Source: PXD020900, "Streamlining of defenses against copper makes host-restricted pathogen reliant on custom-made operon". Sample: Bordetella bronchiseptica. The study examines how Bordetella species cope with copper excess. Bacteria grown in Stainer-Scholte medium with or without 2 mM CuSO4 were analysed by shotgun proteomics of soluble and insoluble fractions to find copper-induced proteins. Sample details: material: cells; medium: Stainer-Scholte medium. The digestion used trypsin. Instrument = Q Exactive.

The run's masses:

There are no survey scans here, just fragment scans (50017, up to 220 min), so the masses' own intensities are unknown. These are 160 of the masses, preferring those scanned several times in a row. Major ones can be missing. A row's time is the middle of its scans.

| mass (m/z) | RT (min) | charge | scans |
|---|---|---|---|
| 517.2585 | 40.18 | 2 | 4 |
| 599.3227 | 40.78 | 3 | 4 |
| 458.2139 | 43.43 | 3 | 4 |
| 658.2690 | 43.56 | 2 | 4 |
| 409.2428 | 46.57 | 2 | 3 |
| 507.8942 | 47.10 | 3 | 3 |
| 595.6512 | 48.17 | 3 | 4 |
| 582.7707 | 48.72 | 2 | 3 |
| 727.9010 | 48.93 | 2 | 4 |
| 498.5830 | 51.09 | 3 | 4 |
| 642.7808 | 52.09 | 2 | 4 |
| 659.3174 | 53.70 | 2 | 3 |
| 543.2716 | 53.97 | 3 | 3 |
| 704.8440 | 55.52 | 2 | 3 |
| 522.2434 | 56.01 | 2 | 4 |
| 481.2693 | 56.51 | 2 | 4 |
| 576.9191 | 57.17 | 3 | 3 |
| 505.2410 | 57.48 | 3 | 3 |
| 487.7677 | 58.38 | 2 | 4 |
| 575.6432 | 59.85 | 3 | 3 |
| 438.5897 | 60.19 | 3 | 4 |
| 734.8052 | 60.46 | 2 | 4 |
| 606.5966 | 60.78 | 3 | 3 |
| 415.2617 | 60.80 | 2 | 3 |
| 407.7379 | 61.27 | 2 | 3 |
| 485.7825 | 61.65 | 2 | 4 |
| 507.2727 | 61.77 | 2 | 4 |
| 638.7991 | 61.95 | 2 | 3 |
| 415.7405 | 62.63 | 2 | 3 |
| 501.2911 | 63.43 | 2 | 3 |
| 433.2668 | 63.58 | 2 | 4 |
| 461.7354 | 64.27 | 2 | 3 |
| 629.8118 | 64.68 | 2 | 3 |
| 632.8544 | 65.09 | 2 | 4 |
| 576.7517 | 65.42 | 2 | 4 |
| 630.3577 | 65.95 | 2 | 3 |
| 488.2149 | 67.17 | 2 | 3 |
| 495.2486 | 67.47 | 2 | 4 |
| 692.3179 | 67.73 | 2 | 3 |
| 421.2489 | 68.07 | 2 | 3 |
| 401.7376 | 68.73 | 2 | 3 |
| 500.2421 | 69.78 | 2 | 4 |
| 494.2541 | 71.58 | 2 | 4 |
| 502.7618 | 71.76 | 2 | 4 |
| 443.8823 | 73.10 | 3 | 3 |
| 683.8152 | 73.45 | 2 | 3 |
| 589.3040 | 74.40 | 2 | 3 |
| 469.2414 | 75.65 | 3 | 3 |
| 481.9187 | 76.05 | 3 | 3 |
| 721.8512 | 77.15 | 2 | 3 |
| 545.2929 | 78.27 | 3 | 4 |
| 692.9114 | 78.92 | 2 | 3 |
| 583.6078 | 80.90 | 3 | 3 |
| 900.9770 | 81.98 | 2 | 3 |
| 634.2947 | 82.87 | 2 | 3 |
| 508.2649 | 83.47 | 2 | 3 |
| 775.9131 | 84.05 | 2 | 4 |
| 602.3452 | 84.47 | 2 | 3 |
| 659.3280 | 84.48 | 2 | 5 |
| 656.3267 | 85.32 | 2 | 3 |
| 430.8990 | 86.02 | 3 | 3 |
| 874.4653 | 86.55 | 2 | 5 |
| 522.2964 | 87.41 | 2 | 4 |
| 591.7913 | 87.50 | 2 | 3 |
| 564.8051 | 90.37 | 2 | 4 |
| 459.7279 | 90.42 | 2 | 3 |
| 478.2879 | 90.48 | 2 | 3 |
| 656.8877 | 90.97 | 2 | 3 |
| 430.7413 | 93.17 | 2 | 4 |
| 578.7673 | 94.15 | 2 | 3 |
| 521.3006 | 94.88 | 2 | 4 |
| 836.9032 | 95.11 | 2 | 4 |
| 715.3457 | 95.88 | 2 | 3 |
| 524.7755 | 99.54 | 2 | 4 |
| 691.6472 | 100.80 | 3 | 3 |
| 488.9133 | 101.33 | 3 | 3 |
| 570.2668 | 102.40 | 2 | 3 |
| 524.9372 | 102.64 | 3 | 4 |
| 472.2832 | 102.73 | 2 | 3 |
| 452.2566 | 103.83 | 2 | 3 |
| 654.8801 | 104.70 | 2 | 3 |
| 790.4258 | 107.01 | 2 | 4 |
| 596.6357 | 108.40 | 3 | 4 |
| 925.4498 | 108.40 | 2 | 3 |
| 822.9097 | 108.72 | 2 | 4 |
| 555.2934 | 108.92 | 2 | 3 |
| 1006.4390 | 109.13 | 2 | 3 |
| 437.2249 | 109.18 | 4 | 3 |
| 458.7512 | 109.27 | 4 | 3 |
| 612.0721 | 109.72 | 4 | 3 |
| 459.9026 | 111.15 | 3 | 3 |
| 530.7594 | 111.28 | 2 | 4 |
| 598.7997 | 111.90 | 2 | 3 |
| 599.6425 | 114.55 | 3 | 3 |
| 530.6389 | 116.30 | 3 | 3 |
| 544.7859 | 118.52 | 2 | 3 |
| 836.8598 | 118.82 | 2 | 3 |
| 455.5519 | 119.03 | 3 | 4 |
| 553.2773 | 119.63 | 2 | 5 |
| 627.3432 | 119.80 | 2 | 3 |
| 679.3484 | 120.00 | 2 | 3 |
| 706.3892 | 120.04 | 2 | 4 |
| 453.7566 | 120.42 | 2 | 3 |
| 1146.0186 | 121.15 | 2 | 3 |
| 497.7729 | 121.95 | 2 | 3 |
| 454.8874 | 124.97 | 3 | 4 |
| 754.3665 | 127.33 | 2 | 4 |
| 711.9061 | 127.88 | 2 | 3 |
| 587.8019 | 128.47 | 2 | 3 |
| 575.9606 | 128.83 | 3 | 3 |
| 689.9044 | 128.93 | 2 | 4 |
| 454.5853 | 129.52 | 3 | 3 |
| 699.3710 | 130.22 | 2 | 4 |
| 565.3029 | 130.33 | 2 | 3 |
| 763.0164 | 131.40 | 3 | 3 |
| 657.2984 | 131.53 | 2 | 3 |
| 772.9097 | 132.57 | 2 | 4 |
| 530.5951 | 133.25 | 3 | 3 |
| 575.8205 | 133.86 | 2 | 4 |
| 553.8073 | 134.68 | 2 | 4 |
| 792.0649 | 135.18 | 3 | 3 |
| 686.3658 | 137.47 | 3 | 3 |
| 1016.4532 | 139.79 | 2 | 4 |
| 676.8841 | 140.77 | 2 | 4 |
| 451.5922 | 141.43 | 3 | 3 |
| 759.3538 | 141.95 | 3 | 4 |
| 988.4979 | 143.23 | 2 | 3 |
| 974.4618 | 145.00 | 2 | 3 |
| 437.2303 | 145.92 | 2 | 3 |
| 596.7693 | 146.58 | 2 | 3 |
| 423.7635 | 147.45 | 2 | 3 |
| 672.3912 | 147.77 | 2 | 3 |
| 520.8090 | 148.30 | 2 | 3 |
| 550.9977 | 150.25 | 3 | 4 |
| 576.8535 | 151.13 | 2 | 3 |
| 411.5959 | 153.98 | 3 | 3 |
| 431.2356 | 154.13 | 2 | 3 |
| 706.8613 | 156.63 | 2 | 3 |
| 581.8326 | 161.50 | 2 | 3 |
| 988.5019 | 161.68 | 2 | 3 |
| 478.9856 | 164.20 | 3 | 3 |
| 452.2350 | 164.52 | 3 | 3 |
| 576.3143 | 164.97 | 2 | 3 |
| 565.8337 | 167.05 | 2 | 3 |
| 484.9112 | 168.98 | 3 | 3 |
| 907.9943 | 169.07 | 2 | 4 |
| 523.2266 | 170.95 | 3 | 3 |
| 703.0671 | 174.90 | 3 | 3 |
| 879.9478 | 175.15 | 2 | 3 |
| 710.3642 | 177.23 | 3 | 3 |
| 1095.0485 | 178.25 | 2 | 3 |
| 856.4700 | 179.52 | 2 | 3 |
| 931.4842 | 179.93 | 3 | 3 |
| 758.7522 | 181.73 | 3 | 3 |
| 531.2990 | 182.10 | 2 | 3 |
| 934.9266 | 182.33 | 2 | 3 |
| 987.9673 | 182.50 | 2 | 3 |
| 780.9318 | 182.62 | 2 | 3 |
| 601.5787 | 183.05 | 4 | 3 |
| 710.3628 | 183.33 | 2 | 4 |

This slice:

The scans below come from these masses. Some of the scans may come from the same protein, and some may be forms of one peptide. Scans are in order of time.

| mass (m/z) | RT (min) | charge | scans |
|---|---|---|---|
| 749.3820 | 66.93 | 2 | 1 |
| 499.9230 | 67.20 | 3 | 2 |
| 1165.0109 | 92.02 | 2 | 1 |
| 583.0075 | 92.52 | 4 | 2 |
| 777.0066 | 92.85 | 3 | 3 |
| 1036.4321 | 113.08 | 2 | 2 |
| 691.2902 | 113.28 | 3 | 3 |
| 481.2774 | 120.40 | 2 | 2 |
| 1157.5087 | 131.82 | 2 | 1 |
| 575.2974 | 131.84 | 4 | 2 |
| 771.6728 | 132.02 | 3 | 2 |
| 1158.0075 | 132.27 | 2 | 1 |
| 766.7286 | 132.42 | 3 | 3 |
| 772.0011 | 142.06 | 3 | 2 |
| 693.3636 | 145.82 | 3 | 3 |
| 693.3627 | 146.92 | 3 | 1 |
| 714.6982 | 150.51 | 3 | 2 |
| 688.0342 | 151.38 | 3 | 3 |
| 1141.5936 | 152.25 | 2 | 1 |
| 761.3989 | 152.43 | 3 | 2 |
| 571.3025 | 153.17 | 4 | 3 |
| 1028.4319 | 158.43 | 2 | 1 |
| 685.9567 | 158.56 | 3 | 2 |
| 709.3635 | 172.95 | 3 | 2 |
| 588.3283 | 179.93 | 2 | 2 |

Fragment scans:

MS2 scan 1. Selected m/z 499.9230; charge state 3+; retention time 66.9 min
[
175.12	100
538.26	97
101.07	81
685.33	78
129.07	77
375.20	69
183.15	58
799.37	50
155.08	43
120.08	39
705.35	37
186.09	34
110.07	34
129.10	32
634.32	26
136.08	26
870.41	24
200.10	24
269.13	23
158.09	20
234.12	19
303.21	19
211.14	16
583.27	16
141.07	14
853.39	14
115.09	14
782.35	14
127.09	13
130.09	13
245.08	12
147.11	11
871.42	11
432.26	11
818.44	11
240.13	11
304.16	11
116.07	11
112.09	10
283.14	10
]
Peptide call: PIDEAGPIASDEKR
Conf.: near certain
Source protein: ATP synthase subunit beta (atpD, Q7WEM9)
Peak assignments: Imm-R-17 (112.09), y1-17 (158.09), y1 (175.12), a2 (183.15), b2 (211.14), y2 (303.21), y3 (432.26), b6 (583.27), y5 (634.32), y6 (705.35), y7 (818.44)

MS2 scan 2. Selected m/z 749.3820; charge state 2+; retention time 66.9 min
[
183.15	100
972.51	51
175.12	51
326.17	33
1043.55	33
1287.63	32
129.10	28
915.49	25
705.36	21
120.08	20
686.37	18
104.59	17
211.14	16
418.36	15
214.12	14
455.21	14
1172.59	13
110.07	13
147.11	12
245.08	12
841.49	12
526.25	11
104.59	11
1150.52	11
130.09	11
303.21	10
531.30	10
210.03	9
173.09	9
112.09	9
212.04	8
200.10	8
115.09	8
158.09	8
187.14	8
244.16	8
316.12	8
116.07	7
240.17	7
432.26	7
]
The same neutral mass as scan 1, in a different charge state and at about the same time. Shared peaks include scan 1's b2, y1, y2, y3 and y6.
Peptide call: PIDEAGPIASDEKR
Conf.: near certain
Source protein: ATP synthase subunit beta (atpD, Q7WEM9)
Peak assignments: Imm-R-17 (112.09), y1-17 (158.09), y1 (175.12), a2 (183.15), b2 (211.14), internal DE (245.08), y2 (303.21), b3 (326.17), y3 (432.26), b4 (455.21), b5 (526.25), y6 (705.36), y8 (915.49), y9 (972.51), y10 (1043.55), y11 (1172.59), y12 (1287.63)

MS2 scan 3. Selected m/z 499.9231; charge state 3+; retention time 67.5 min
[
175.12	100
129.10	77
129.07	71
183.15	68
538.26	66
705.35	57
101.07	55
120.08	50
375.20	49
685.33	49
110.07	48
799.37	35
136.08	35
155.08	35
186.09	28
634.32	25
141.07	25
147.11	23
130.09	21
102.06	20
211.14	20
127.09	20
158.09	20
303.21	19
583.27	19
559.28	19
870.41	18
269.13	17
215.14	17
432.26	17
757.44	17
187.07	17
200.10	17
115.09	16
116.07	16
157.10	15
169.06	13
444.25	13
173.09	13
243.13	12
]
The same precursor as scan 1. Recurring here: that scan's b2, b6, y1, y2, y3, y5 and y6.
Peptide call: PIDEAGPIASDEKR
Conf.: near certain
Source protein: ATP synthase subunit beta (atpD, Q7WEM9)
Peak assignments: Imm-E (102.06), y1-17 (158.09), y1 (175.12), a2 (183.15), b2 (211.14), y2 (303.21), y3 (432.26), b6 (583.27), y5 (634.32), y6 (705.35)

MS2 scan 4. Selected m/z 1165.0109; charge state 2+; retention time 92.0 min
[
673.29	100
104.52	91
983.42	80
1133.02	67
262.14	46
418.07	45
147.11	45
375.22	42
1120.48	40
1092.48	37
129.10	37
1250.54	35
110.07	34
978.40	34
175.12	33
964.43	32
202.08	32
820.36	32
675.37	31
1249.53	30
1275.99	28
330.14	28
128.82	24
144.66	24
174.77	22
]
Peptide call: TREGNDFYHEM[Oxidation]EESNVLDK
Conf.: near certain
Source protein: ATP synthase subunit beta (atpD, Q7WEM9)
Peak assignments: Imm-H (110.07), y1-18 (129.10), y1 (147.11), internal SN (202.08), y2 (262.14), y3 (375.22), b6 (673.29), y6 (675.37), b7 (820.36), b8 (983.42), a9 (1092.48), b9 (1120.48), b10 (1249.53), b10 isotope (1250.54)

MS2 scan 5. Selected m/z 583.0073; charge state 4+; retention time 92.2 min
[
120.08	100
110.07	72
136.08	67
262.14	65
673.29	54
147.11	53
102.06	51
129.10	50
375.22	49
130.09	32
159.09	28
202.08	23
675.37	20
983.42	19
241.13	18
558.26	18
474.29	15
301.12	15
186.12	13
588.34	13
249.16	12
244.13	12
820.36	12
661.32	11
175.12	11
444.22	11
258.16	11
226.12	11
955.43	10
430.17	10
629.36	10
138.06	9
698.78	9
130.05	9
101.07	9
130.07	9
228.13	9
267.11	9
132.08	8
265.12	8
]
The same neutral mass as scan 4, in a different charge state and at about the same time. Shared peaks include that scan's b6, b7, b8, y1, y2, y3 and y6.
Peptide call: TREGNDFYHEM[Oxidation]EESNVLDK
Conf.: near certain
Source protein: ATP synthase subunit beta (atpD, Q7WEM9)
Peak assignments: Imm-E (102.06), Imm-H (110.07), Imm-F (120.08), y1-18 (129.10), y1-17 (130.09), Imm-Y (136.08), y1 (147.11), internal SN (202.08), b2-17 (241.13), y2-18 (244.13), b2 (258.16), y2 (262.14), internal HE (267.11), y3 (375.22), internal YHE (430.17), b4 (444.22), y4 (474.29), b5 (558.26), y5 (588.34), b6 (673.29), y6 (675.37), b11^2+ (698.78), b7 (820.36), a8 (955.43), b8 (983.42)

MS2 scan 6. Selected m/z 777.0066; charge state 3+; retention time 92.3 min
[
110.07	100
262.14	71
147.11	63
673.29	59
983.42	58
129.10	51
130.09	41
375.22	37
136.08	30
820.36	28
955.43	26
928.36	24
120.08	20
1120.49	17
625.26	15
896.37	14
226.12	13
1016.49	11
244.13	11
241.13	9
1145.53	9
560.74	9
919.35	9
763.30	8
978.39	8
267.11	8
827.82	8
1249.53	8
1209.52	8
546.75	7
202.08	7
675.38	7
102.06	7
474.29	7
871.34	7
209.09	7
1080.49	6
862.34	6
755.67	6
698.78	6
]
The same neutral mass as scan 5, in a different charge state and at about the same time. Shared peaks include that scan's b6, b7, b8, b11^2+, y1, y2, y3 and y4.
Peptide call: TREGNDFYHEM[Oxidation]EESNVLDK
Conf.: near certain
Source protein: ATP synthase subunit beta (atpD, Q7WEM9)
Peak assignments: Imm-E (102.06), Imm-H (110.07), Imm-F (120.08), y1-18 (129.10), y1-17 (130.09), Imm-Y (136.08), y1 (147.11), internal SN (202.08), b2-17 (241.13), y2-18 (244.13), y2 (262.14), internal HE (267.11), y3 (375.22), y4 (474.29), b9^2+ (560.74), b10^2+ (625.26), b6 (673.29), b11^2+ (698.78), prec-64^3+ (755.67), b12^2+ (763.30), b7 (820.36), b13^2+ (827.82), b14-18^2+ (862.34), b14^2+ (871.34), b15-18^2+ (919.35), b15^2+ (928.36), a8 (955.43), b8 (983.42), y9-64 (1016.49), y9 (1080.49), b9 (1120.49), y10-64 (1145.53), y10 (1209.52), b10 (1249.53)

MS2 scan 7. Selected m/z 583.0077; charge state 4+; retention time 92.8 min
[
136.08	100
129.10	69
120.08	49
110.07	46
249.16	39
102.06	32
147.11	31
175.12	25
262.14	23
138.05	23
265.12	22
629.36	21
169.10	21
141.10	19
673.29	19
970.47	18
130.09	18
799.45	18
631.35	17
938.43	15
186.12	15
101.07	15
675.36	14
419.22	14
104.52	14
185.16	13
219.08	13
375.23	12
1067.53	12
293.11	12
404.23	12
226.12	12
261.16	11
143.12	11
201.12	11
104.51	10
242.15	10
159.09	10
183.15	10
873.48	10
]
The same precursor as scan 5. Shared peaks include that scan's b6, y1, y2, y3 and y6.
Peptide call: TREGNDFYHEM[Oxidation]EESNVLDK
Conf.: very likely
Source protein: ATP synthase subunit beta (atpD, Q7WEM9)
Peak assignments: Imm-E (102.06), Imm-H (110.07), Imm-F (120.08), y1-18 (129.10), y1-17 (130.09), Imm-Y (136.08), y1 (147.11), y2 (262.14), y3 (375.23), b6 (673.29), y6 (675.36)

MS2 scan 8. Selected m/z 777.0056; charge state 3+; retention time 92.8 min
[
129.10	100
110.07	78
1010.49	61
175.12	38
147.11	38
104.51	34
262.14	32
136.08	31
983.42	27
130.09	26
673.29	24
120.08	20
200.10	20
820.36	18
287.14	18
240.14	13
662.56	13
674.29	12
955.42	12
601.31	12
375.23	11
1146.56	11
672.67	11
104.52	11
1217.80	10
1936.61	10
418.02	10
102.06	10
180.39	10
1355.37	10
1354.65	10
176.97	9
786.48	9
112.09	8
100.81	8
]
The same precursor as scan 6. Shared peaks include that scan's b6, b7, b8, y1, y2 and y3.
Peptide call: TREGNDFYHEM[Oxidation]EESNVLDK
Conf.: very likely
Source protein: ATP synthase subunit beta (atpD, Q7WEM9)
Peak assignments: Imm-E (102.06), Imm-H (110.07), Imm-R-17 (112.09), Imm-F (120.08), y1-18 (129.10), y1-17 (130.09), Imm-Y (136.08), y1 (147.11), y2 (262.14), y3 (375.23), b6 (673.29), b7 (820.36), b8 (983.42)

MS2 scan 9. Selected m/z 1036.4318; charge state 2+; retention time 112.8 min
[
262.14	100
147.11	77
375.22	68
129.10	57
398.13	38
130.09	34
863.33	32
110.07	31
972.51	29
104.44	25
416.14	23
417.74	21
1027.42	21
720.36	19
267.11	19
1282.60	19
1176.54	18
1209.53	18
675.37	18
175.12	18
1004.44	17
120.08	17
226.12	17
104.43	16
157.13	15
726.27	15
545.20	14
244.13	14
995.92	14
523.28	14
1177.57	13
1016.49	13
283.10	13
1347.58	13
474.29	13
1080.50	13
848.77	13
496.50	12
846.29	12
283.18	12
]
Against scan 8, this peptide measures about 257.15 Da lighter. The peaks in common include that scan's y1, y2 and y3. Moved by the same mass: that scan's b6 to 416.14 (b4 here).
Peptide call: EGNDFYHEM[Oxidation]EESNVLDK
Conf.: near certain
Source protein: ATP synthase subunit beta (atpD, Q7WEM9)
Peak assignments: Imm-H (110.07), Imm-F (120.08), y1-18 (129.10), y1-17 (130.09), y1 (147.11), y2-18 (244.13), y2 (262.14), internal HE (267.11), b3-18 (283.10), y3 (375.22), b4-18 (398.13), b4 (416.14), y4 (474.29), b5-18 (545.20), y6 (675.37), b7 (863.33), prec-64^2+ (1004.44), y9-64 (1016.49), prec-18^2+ (1027.42), y9 (1080.50), y10 (1209.53), y11-64 (1282.60)

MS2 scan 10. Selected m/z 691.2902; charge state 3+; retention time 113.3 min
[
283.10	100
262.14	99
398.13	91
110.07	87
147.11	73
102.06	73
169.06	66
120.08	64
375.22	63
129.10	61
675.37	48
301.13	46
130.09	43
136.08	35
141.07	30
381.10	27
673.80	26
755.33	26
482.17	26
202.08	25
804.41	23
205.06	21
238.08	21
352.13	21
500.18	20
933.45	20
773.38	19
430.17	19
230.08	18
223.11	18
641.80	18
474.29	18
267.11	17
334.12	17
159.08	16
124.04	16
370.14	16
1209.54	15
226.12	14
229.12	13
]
The same neutral mass as scan 9, at another charge and at about the same time. Recurring here: that scan's y1, y2, y3, y4, y6 and y10.
Peptide call: EGNDFYHEM[Oxidation]EESNVLDK
Conf.: near certain
Source protein: ATP synthase subunit beta (atpD, Q7WEM9)
Peak assignments: a1 (102.06), Imm-H (110.07), Imm-F (120.08), y1-18 (129.10), y1-17 (130.09), Imm-Y (136.08), y1 (147.11), a2 (159.08), b2-18 (169.06), internal SN (202.08), internal LD (229.12), internal ND (230.08), y2 (262.14), internal HE (267.11), b3-18 (283.10), internal YH (301.13), y3 (375.22), b4-18 (398.13), internal YHE (430.17), y4 (474.29), y11-64^2+ (641.80), y11^2+ (673.80), y6 (675.37), y12^2+ (755.33), y7 (804.41), y8 (933.45), y10 (1209.54)

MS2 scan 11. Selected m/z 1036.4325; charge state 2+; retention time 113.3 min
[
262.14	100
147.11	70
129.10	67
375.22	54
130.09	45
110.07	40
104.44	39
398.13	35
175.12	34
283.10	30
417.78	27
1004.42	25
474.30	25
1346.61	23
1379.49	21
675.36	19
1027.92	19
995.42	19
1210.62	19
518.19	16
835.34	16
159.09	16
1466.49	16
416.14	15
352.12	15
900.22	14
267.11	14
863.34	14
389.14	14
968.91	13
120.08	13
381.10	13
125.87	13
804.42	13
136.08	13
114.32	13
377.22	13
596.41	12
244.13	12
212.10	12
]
Same precursor as scan 9. Recurring here: that scan's b4, b7, y1, y2, y3, y4 and y6.
Peptide call: EGNDFYHEM[Oxidation]EESNVLDK
Conf.: near certain
Source protein: ATP synthase subunit beta (atpD, Q7WEM9)
Peak assignments: Imm-H (110.07), Imm-F (120.08), y1-18 (129.10), y1-17 (130.09), Imm-Y (136.08), y1 (147.11), y2-18 (244.13), y2 (262.14), internal HE (267.11), b3-18 (283.10), y3 (375.22), b4-18 (398.13), b4 (416.14), y4 (474.30), y6 (675.36), y7 (804.42), a7 (835.34), b7 (863.34), prec-17^2+ (1027.92), y11 (1346.61), b11-18 (1379.49), b12-18 (1466.49)

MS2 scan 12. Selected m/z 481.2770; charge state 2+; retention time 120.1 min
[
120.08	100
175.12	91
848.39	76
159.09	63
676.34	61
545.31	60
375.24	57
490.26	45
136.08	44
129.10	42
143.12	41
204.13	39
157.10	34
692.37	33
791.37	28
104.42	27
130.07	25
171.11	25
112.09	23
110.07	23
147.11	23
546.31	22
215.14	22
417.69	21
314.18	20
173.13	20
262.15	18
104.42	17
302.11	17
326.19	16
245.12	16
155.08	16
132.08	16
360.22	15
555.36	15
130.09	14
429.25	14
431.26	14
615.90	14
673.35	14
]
Peptide call: VGLFGGAGVGK
Conf.: near certain
Source protein: ATP synthase subunit beta (atpD, Q7WEM9)
Peak assignments: Imm-F (120.08), a2 (129.10), y1-17 (130.09), y1 (147.11), b2 (157.10), y2 (204.13), y4 (360.22), y5 (431.26), y8 (692.37)
Probable second peptide in the scan: LGDWDISR, charge 2, m/z 481.24; its peaks: b2 (171.11), y1 (175.12), y2 (262.15), y3 (375.24), y4 (490.26), y5 (676.34), y6 (791.37), y7 (848.39)

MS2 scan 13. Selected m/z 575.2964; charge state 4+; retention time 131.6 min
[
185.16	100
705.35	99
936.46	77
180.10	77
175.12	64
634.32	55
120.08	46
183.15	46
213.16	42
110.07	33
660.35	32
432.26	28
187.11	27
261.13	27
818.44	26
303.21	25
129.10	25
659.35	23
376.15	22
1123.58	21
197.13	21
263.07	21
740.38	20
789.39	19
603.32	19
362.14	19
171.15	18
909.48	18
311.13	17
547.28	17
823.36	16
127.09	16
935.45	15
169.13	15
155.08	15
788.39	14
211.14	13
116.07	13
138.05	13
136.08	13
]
Against scan 2, the neutral mass is about 800.41 Da heavier. Recurring here: that scan's y1, y2, y3 and y6.
Peptide call: IM[Oxidation]DVLGRPIDEAGPIASDEKR
Conf.: very likely
Source protein: ATP synthase subunit beta (atpD, Q7WEM9)
Peak assignments: y1 (175.12), b2-64 (197.13), b2 (261.13), y2 (303.21), internal M[Oxidation]DV (362.14), b3 (376.15), y3 (432.26), y4 (547.28), y5 (634.32), y6 (705.35), y7 (818.44)

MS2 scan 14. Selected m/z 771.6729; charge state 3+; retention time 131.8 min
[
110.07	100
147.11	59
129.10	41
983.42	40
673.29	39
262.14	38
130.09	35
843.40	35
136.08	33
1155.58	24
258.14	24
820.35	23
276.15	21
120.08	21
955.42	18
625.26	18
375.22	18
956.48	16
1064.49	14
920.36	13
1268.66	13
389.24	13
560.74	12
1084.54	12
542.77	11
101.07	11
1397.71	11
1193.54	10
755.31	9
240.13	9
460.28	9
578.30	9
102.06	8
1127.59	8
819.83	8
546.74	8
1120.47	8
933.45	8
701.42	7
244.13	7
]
Compared with scan 8, this peptide measures about 16.00 Da lighter. The peaks in common include scan 8's b6, b7, b8, y1, y2 and y3.
Peptide call: TREGNDFYHEMEESNVLDK
Conf.: near certain
Source protein: ATP synthase subunit beta (atpD, Q7WEM9)
Peak assignments: Imm-E (102.06), Imm-H (110.07), Imm-F (120.08), y1-18 (129.10), y1-17 (130.09), Imm-Y (136.08), y1 (147.11), y2-18 (244.13), y2 (262.14), y3 (375.22), b9^2+ (560.74), b10^2+ (625.26), b6 (673.29), b12^2+ (755.31), b13^2+ (819.83), b7 (820.35), b15^2+ (920.36), y8 (933.45), a8 (955.42), b8 (983.42), y9 (1064.49), b9 (1120.47), y10 (1193.54)
Probable second peptide in the scan: RPFTPEDLQAIEK, charge 2, m/z 772.40; its peaks: y2 (276.15), y3 (389.24), y4 (460.28), y6 (701.42), b7 (843.40), b8 (956.48), b9 (1084.54), b10 (1155.58), b11 (1268.66), b12 (1397.71)

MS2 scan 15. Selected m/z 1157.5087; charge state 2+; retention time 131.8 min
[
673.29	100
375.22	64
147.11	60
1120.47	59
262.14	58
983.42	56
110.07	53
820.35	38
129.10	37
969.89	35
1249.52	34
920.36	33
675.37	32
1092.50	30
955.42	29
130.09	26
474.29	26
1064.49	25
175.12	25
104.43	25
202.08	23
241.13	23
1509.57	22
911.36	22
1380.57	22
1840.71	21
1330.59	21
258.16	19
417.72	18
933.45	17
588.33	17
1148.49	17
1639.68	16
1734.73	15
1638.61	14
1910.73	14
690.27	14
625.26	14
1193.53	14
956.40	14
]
Peptide call: TREGNDFYHEMEESNVLDK via the M+1 peak
Conf.: near certain
Source protein: ATP synthase subunit beta (atpD, Q7WEM9)
Peak assignments: Imm-H (110.07), y1-18 (129.10), y1-17 (130.09), y1 (147.11), internal SN (202.08), b2-17 (241.13), b2 (258.16), y2 (262.14), y3 (375.22), y4 (474.29), y5 (588.33), b10^2+ (625.26), b6 (673.29), y6 (675.37), b7 (820.35), b15-18^2+ (911.36), b15^2+ (920.36), y8 (933.45), a8 (955.42), b16^2+ (969.89), b8 (983.42), y9 (1064.49), b9 (1120.47), prec-17^2+ (1148.49), y10 (1193.53), b10 (1249.52), y11 (1330.59), b11 (1380.57)

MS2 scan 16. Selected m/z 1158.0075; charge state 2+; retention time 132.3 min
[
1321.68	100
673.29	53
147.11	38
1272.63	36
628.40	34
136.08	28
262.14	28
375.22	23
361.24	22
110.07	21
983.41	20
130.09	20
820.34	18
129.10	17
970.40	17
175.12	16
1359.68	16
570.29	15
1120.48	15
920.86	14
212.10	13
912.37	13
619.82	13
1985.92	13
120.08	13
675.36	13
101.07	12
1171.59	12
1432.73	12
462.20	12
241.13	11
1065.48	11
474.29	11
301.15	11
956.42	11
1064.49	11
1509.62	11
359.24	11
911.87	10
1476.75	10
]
Peptide call: TREGNDFYHEMEESNVLDK via the M+2 peak
Conf.: likely
Also possible: TREGNDFYHEMEESN[Deamidated]VLDK via the M+1 peak, long shot
Source protein: ATP synthase subunit beta (atpD, Q7WEM9)
Peak assignments for the first candidate: Imm-H (110.07), Imm-F (120.08), y1-18 (129.10), y1-17 (130.09), Imm-Y (136.08), y1 (147.11), b2-17 (241.13), y2 (262.14), internal SNV (301.15), y3 (375.22), y4 (474.29), b6 (673.29), y6 (675.36), b8 (983.41), y9 (1064.49), b9 (1120.48), b12 (1509.62)

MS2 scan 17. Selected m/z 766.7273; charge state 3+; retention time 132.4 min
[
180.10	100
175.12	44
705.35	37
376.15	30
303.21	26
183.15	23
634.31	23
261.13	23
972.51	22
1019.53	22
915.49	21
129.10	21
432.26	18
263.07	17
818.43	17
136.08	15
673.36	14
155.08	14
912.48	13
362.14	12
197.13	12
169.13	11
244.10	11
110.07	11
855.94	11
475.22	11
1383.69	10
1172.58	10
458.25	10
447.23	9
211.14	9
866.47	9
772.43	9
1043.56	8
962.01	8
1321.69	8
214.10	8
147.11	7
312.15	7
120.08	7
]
The same neutral mass as scan 13, in a different charge state. The peaks in common include scan 13's b2, b3, y1, y2, y3, y5, y6 and y7.
Peptide call: IM[Oxidation]DVLGRPIDEAGPIASDEKR
Conf.: near certain
Source protein: ATP synthase subunit beta (atpD, Q7WEM9)
Peak assignments: internal GP (155.08), y1 (175.12), internal PI-28 (183.15), b2-64 (197.13), internal PI (211.14), b2 (261.13), internal M[Oxidation]D (263.07), y2 (303.21), b3-64 (312.15), internal M[Oxidation]DV (362.14), b3 (376.15), y3 (432.26), a4 (447.23), y8^2+ (458.25), b4 (475.22), y5 (634.31), y6 (705.35), y7 (818.43), y16^2+ (855.94), y17^2+ (912.48), y8 (915.49), y18^2+ (962.01), y9 (972.51), y19^2+ (1019.53), y11 (1172.58), b13 (1383.69)

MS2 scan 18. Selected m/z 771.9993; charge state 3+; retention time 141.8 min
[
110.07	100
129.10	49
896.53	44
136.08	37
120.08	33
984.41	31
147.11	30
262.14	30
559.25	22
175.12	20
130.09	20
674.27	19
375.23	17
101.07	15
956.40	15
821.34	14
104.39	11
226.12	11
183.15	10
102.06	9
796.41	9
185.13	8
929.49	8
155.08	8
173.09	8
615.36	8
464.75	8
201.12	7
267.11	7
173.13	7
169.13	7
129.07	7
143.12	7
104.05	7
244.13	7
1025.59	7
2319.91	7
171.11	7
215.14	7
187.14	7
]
Compared with scan 14, this peptide measures about 0.98 Da heavier. Recurring here: scan 14's y1, y2 and y3. Shifted by that mass: that scan's b6 to 674.27, b7 to 821.34, b8 to 984.41.
Peptide call: TREGN[Deamidated]DFYHEMEESNVLDK
Conf.: very likely
Source protein: ATP synthase subunit beta (atpD, Q7WEM9)
Peak assignments: Imm-E (102.06), Imm-M (104.05), Imm-H (110.07), Imm-F (120.08), y1-18 (129.10), y1-17 (130.09), Imm-Y (136.08), y1 (147.11), y2-18 (244.13), y2 (262.14), internal HE (267.11), y3 (375.23), b5 (559.25), b6 (674.27), b7 (821.34), b8 (984.41)

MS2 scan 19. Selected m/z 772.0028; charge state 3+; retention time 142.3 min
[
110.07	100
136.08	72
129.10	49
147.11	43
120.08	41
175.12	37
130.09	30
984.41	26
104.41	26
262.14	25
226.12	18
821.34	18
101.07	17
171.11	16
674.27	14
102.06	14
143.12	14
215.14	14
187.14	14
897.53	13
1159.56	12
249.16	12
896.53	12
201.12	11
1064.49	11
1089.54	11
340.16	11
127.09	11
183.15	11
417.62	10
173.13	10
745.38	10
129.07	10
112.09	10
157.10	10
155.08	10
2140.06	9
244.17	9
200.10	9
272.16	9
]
Same precursor as scan 18. The peaks in common include scan 18's b6, b7, b8, y1 and y2.
Peptide call: TREGN[Deamidated]DFYHEMEESNVLDK
Conf.: likely
Source protein: ATP synthase subunit beta (atpD, Q7WEM9), if the peptide is right
Peak assignments: Imm-E (102.06), Imm-H (110.07), Imm-R-17 (112.09), Imm-F (120.08), y1-18 (129.10), y1-17 (130.09), Imm-Y (136.08), y1 (147.11), y2 (262.14), b6 (674.27), b7 (821.34), b8 (984.41), y9 (1064.49)

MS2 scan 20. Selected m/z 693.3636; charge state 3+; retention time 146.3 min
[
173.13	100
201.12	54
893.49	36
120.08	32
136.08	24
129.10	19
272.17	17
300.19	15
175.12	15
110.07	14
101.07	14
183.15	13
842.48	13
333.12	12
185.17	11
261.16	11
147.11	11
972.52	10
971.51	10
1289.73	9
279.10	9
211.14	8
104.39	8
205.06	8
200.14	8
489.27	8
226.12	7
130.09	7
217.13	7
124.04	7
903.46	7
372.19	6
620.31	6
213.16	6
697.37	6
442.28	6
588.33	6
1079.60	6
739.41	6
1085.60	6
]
Peptide call: GM[Oxidation]QVAGTGAPISVPVGHGTLGR
Conf.: very likely
Source protein: ATP synthase subunit beta (atpD, Q7WEM9)
Peak assignments: Imm-Q (101.07), Imm-H (110.07), y1 (175.12), b2 (205.06), b3 (333.12), y12-17^2+ (588.33), y7 (697.37), y9 (893.49), y11 (1079.60), y13 (1289.73)

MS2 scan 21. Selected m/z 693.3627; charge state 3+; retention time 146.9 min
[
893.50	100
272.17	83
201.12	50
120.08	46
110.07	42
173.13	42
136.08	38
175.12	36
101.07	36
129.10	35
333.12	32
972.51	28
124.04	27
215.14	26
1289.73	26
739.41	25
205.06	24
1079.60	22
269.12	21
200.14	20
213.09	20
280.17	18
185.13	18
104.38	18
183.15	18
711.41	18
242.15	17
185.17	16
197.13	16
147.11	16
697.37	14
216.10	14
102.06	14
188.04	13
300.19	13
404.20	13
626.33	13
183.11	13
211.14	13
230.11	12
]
The same precursor as scan 20. Shared peaks include scan 20's b2, b3, y1, y7, y9, y11 and y13.
Peptide call: GM[Oxidation]QVAGTGAPISVPVGHGTLGR
Conf.: very likely
Source protein: ATP synthase subunit beta (atpD, Q7WEM9)
Peak assignments: Imm-Q (101.07), Imm-H (110.07), y1 (175.12), b2 (205.06), internal GTG (216.10), internal AGT (230.11), b3-64 (269.12), internal ISV (300.19), b3 (333.12), y7 (697.37), y9 (893.50), y11 (1079.60), y13 (1289.73)

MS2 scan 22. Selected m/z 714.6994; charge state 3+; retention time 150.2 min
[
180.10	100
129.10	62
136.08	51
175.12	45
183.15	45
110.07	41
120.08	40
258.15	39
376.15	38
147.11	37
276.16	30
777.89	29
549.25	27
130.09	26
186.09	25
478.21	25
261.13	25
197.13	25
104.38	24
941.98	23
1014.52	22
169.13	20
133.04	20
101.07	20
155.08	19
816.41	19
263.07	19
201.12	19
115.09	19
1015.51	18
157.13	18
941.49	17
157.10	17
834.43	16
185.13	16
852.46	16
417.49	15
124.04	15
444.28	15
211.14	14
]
Against scan 17, the neutral mass is about 156.08 Da lighter. The peaks in common include that scan's b2 and b3. Shifted by that mass, divided by the ion's charge: that scan's y9 to 816.41 (y8 here), y16^2+ to 777.89 (y15^2+ here), y17^2+ to 834.43 (y16^2+ here), y19^2+ to 941.49 (y18^2+ here).
Peptide call: IM[Oxidation]DVLGRPIDEAGPIASDEK
Conf.: very likely
Source protein: ATP synthase subunit beta (atpD, Q7WEM9)
Peak assignments: y1-18 (129.10), y1-17 (130.09), y1 (147.11), b2-64 (197.13), y2-18 (258.15), b2 (261.13), y2 (276.16), b3 (376.15), y4 (478.21), y5 (549.25), y15^2+ (777.89), y8 (816.41), y16^2+ (834.43), y18^2+ (941.49)

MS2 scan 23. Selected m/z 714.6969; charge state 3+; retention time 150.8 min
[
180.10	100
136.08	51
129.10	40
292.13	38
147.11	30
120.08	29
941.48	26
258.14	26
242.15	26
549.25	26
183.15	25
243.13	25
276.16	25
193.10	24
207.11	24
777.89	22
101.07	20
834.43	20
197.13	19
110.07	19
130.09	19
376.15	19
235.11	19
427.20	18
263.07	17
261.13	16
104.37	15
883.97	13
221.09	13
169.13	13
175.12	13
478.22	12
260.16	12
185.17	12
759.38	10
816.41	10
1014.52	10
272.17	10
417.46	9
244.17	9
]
Same precursor as scan 22. The peaks in common include that scan's y1, y2, y4, y5, y8, y15^2+, y16^2+ and y18^2+.
Peptide call: IM[Oxidation]DVLGRPIDEAGPIASDEK
Conf.: near certain
Source protein: ATP synthase subunit beta (atpD, Q7WEM9)
Peak assignments: y1-18 (129.10), y1-17 (130.09), y1 (147.11), b2-64 (197.13), y2-18 (258.14), b2 (261.13), y2 (276.16), b3 (376.15), y4 (478.22), y5 (549.25), y15^2+ (777.89), y8 (816.41), y16^2+ (834.43), y17^2+ (883.97), y18^2+ (941.48)

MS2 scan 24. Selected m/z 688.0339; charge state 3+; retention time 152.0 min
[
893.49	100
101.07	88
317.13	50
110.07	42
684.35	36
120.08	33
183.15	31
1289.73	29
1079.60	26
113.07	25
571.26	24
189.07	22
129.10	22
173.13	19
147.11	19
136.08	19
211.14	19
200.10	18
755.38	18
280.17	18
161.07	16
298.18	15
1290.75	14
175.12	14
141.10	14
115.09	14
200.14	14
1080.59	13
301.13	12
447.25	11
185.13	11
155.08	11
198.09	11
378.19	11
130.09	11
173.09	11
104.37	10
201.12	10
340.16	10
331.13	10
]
Compared with scan 21, the neutral mass is about 15.99 Da lighter. Recurring here: scan 21's y1, y9, y11 and y13. Moved by the same mass: scan 21's b3 to 317.13.
Peptide call: GMQVAGTGAPISVPVGHGTLGR
Conf.: very likely
Source protein: ATP synthase subunit beta (atpD, Q7WEM9)
Peak assignments: Imm-Q (101.07), Imm-H (110.07), a2 (161.07), y1 (175.12), b2 (189.07), internal PIS-18 (280.17), internal PIS (298.18), b3 (317.13), y9^2+ (447.25), y9 (893.49), y11 (1079.60), y13 (1289.73)

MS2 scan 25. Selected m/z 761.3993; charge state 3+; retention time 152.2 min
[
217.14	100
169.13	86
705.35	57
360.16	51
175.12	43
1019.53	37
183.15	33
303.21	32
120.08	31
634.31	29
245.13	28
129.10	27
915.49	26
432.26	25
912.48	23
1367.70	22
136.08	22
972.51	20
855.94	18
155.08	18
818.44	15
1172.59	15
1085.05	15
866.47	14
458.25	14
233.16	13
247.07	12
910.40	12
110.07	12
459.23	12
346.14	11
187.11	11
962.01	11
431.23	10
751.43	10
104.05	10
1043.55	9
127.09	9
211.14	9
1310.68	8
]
Compared with scan 13, the neutral mass is about 15.98 Da lighter. Shared peaks include scan 13's y1, y2, y3, y5, y6 and y7.
Peptide call: IMDVLGRPIDEAGPIASDEKR
Conf.: near certain
Source protein: ATP synthase subunit beta (atpD, Q7WEM9)
Peak assignments: Imm-M (104.05), internal GP-28 (127.09), internal GP (155.08), y1 (175.12), internal PI-28 (183.15), internal PI (211.14), a2 (217.14), b2 (245.13), internal MD (247.07), y2 (303.21), internal MDV (346.14), b3 (360.16), a4 (431.23), y3 (432.26), y8^2+ (458.25), b4 (459.23), y5 (634.31), y6 (705.35), y7 (818.44), y16^2+ (855.94), y17^2+ (912.48), y8 (915.49), y18^2+ (962.01), y9 (972.51), y19^2+ (1019.53), y10 (1043.55), y20^2+ (1085.05), y11 (1172.59), b12 (1310.68), b13 (1367.70)

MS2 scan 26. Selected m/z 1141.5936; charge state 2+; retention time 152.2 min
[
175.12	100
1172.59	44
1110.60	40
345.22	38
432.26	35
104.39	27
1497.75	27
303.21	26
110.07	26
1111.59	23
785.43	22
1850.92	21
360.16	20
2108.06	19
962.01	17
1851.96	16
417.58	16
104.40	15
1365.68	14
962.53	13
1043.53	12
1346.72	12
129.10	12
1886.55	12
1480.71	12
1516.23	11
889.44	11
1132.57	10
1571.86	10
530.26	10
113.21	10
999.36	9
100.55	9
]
Same neutral mass as scan 25, in a different charge state and at about the same time. Recurring here: scan 25's b3, y1, y2, y3, y10, y11 and y18^2+.
Peptide call: IMDVLGRPIDEAGPIASDEKR
Conf.: very likely
Source protein: ATP synthase subunit beta (atpD, Q7WEM9)
Peak assignments: y1 (175.12), y2 (303.21), b3 (360.16), y3 (432.26), y4-17 (530.26), b7 (785.43), y18^2+ (962.01), y10 (1043.53), b10 (1110.60), prec-18^2+ (1132.57), y11 (1172.59), y14-17 (1480.71), y14 (1497.75), b18 (1850.92), b20 (2108.06)

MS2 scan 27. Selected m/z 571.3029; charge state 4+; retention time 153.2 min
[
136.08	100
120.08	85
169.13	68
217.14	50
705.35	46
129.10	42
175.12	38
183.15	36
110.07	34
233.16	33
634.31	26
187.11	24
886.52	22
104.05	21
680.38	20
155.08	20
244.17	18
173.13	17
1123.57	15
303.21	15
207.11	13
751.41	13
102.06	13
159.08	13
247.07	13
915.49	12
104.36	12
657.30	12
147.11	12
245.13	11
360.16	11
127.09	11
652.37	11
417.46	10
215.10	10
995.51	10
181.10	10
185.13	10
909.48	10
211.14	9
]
Same neutral mass as scan 25, at another charge. Recurring here: scan 25's b2, b3, y1, y2, y5, y6 and y8.
Peptide call: IMDVLGRPIDEAGPIASDEKR
Conf.: very likely
Source protein: ATP synthase subunit beta (atpD, Q7WEM9)
Peak assignments: Imm-E (102.06), Imm-M (104.05), y1 (175.12), a2 (217.14), b2 (245.13), y2 (303.21), b3 (360.16), y5 (634.31), y6 (705.35), y8 (915.49)

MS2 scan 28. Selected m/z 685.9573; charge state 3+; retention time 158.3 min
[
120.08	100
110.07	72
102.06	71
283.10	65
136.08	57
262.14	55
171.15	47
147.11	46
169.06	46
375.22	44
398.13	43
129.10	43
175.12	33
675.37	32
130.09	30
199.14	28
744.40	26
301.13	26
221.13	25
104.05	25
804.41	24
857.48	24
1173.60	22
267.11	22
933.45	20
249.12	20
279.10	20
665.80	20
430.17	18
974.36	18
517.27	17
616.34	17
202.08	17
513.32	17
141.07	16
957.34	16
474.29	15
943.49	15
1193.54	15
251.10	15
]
Against scan 10, the neutral mass is about 16.00 Da lighter. Recurring here: scan 10's y1, y2, y3, y4, y6, y7 and y8. Moved by the same mass, divided by the ion's charge: that scan's y10 to 1193.54, y11^2+ to 665.80.
Peptide call: EGNDFYHEMEESNVLDK
Conf.: near certain
Source protein: ATP synthase subunit beta (atpD, Q7WEM9)
Peak assignments: a1 (102.06), Imm-M (104.05), Imm-H (110.07), Imm-F (120.08), y1-18 (129.10), y1-17 (130.09), Imm-Y (136.08), y1 (147.11), b2-18 (169.06), internal SN (202.08), y2 (262.14), internal HE (267.11), b3-18 (283.10), internal YH (301.13), y3 (375.22), b4-18 (398.13), y4 (474.29), y11^2+ (665.80), y6 (675.37), y7 (804.41), y8 (933.45), b8-18 (974.36), y10 (1193.54)
Probable second peptide in the scan: VVANMLQVAGVDR, charge 2, m/z 686.37; its peaks: y1 (175.12), b2 (199.14), y5 (517.27), y6 (616.34), y7 (744.40), y8 (857.48), y11 (1173.60)

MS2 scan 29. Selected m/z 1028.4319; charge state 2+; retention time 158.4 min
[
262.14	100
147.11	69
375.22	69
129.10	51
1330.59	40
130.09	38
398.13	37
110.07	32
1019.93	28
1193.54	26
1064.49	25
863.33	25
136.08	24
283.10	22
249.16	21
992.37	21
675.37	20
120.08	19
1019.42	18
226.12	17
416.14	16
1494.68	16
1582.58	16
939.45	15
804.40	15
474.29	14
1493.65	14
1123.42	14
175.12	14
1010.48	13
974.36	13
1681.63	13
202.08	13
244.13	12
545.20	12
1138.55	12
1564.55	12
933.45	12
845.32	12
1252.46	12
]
Same neutral mass as scan 28, in a different charge state and at about the same time. Shared peaks include scan 28's y1, y2, y3, y4, y6, y7, y8 and y10.
Peptide call: EGNDFYHEMEESNVLDK
Conf.: near certain
Source protein: ATP synthase subunit beta (atpD, Q7WEM9)
Peak assignments: Imm-H (110.07), Imm-F (120.08), y1-18 (129.10), y1-17 (130.09), Imm-Y (136.08), y1 (147.11), internal SN (202.08), y2-18 (244.13), y2 (262.14), b3-18 (283.10), y3 (375.22), b4-18 (398.13), b4 (416.14), y4 (474.29), b5-18 (545.20), y6 (675.37), y7 (804.40), b7-18 (845.32), b7 (863.33), y8 (933.45), b8-18 (974.36), b8 (992.37), prec-18^2+ (1019.42), prec-17^2+ (1019.93), y9 (1064.49), b9 (1123.42), y10 (1193.54), b10 (1252.46), y11 (1330.59), y12 (1493.65), b13-18 (1564.55), b13 (1582.58), b14 (1681.63)

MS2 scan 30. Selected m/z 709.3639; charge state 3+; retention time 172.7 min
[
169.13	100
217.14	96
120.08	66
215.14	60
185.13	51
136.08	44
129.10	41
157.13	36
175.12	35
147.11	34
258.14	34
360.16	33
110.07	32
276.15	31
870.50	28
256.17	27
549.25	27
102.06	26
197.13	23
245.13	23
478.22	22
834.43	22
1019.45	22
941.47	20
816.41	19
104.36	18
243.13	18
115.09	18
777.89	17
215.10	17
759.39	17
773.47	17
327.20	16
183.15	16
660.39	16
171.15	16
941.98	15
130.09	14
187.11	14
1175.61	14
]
Compared with scan 23, the neutral mass is about 16.00 Da lighter. The peaks in common include that scan's y1, y2, y4, y5, y8, y15^2+, y16^2+ and y18^2+. Moved by the same mass: scan 23's b2 to 245.13, b3 to 360.16.
Peptide call: IMDVLGRPIDEAGPIASDEK
Conf.: near certain
Source protein: ATP synthase subunit beta (atpD, Q7WEM9)
Peak assignments: Imm-E (102.06), y1-18 (129.10), y1-17 (130.09), y1 (147.11), a2 (217.14), b2 (245.13), y2-18 (258.14), y2 (276.15), b3 (360.16), y4 (478.22), y5 (549.25), y7 (759.39), y15^2+ (777.89), y8 (816.41), y16^2+ (834.43), y18^2+ (941.47)

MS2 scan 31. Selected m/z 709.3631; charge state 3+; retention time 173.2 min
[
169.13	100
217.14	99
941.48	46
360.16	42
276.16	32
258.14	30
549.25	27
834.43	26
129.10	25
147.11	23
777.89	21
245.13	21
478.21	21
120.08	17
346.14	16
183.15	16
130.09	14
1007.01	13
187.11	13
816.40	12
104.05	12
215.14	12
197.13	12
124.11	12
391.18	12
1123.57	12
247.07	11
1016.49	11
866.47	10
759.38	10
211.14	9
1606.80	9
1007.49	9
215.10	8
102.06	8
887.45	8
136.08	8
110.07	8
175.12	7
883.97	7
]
Same precursor as scan 30. Recurring here: scan 30's y2, y4, y5, y7, y8, y15^2+, y16^2+ and y18^2+.
Peptide call: IMDVLGRPIDEAGPIASDEK
Conf.: near certain
Source protein: ATP synthase subunit beta (atpD, Q7WEM9)
Peak assignments: Imm-E (102.06), Imm-M (104.05), y1-18 (129.10), y1-17 (130.09), y1 (147.11), internal PI-28 (183.15), internal DV-28 (187.11), internal PI (211.14), internal DV (215.10), a2 (217.14), b2 (245.13), internal MD (247.07), y2-18 (258.14), y2 (276.16), internal MDV (346.14), b3 (360.16), y3 (391.18), y4 (478.21), y5 (549.25), y7 (759.38), y15^2+ (777.89), y8 (816.40), y16^2+ (834.43), y17^2+ (883.97), y9 (887.45), y18^2+ (941.48), y19^2+ (1007.01), y10 (1016.49)

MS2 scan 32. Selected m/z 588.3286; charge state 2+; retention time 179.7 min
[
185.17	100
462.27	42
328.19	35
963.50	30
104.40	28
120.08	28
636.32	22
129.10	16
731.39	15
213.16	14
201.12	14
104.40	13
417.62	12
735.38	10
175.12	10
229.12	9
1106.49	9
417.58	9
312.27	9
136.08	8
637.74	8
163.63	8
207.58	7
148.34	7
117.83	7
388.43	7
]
Peptide call: VIDLVC[Propionamide]PFAK
Conf.: very likely
Source protein: ATP synthase subunit beta (atpD, Q7WEM9)
Peak assignments: Imm-F (120.08), y1-18 (129.10), a2 (185.17), y2-17 (201.12), b2 (213.16), internal ID (229.12), b3 (328.19), y4 (462.27), y5 (636.32), y6 (735.38), y8 (963.50)

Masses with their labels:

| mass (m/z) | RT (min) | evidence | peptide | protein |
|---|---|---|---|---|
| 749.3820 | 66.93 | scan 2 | PIDEAGPIASDEKR | atpD |
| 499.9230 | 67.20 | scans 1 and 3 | PIDEAGPIASDEKR | atpD |
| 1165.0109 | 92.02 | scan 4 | TREGNDFYHEM[Oxidation]EESNVLDK | atpD |
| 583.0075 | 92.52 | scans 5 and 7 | TREGNDFYHEM[Oxidation]EESNVLDK | atpD |
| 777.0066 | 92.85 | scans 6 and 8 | TREGNDFYHEM[Oxidation]EESNVLDK | atpD |
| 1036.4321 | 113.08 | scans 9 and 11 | EGNDFYHEM[Oxidation]EESNVLDK | atpD |
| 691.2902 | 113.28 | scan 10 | EGNDFYHEM[Oxidation]EESNVLDK | atpD |
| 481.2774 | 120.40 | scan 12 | VGLFGGAGVGK | atpD |
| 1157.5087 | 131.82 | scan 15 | TREGNDFYHEMEESNVLDK via the M+1 peak | atpD |
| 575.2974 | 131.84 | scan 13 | IM[Oxidation]DVLGRPIDEAGPIASDEKR | atpD |
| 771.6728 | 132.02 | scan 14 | TREGNDFYHEMEESNVLDK | atpD |
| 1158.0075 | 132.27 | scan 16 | TREGNDFYHEMEESNVLDK via the M+2 peak (uncertain) | atpD |
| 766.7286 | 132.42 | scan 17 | IM[Oxidation]DVLGRPIDEAGPIASDEKR | atpD |
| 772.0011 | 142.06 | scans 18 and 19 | TREGN[Deamidated]DFYHEMEESNVLDK | atpD |
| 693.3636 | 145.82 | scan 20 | GM[Oxidation]QVAGTGAPISVPVGHGTLGR | atpD |
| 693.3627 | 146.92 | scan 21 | GM[Oxidation]QVAGTGAPISVPVGHGTLGR | atpD |
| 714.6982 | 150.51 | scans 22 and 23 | IM[Oxidation]DVLGRPIDEAGPIASDEK | atpD |
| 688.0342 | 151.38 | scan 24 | GMQVAGTGAPISVPVGHGTLGR | atpD |
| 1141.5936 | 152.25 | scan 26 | IMDVLGRPIDEAGPIASDEKR | atpD |
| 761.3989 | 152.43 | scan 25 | IMDVLGRPIDEAGPIASDEKR | atpD |
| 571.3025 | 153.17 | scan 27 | IMDVLGRPIDEAGPIASDEKR | atpD |
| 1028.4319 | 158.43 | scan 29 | EGNDFYHEMEESNVLDK | atpD |
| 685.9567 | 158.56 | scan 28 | EGNDFYHEMEESNVLDK | atpD |
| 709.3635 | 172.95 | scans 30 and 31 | IMDVLGRPIDEAGPIASDEK | atpD |
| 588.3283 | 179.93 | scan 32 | VIDLVC[Propionamide]PFAK | atpD |

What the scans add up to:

- Scans 1, 2, 3, 4, 5, 6, 7, 8, 9, 10, 11, 12, 13, 14, 15, 16, 17, 18, 20, 21, 22, 23, 24, 25, 26, 27, 28, 29, 30, 31 and 32: 8 peptides of ATP synthase subunit beta (atpD, Q7WEM9). These scans cover residues 71-113, 138-147, 151-161 and 189-207 of its 466 residues. Scan 19 may belong here too.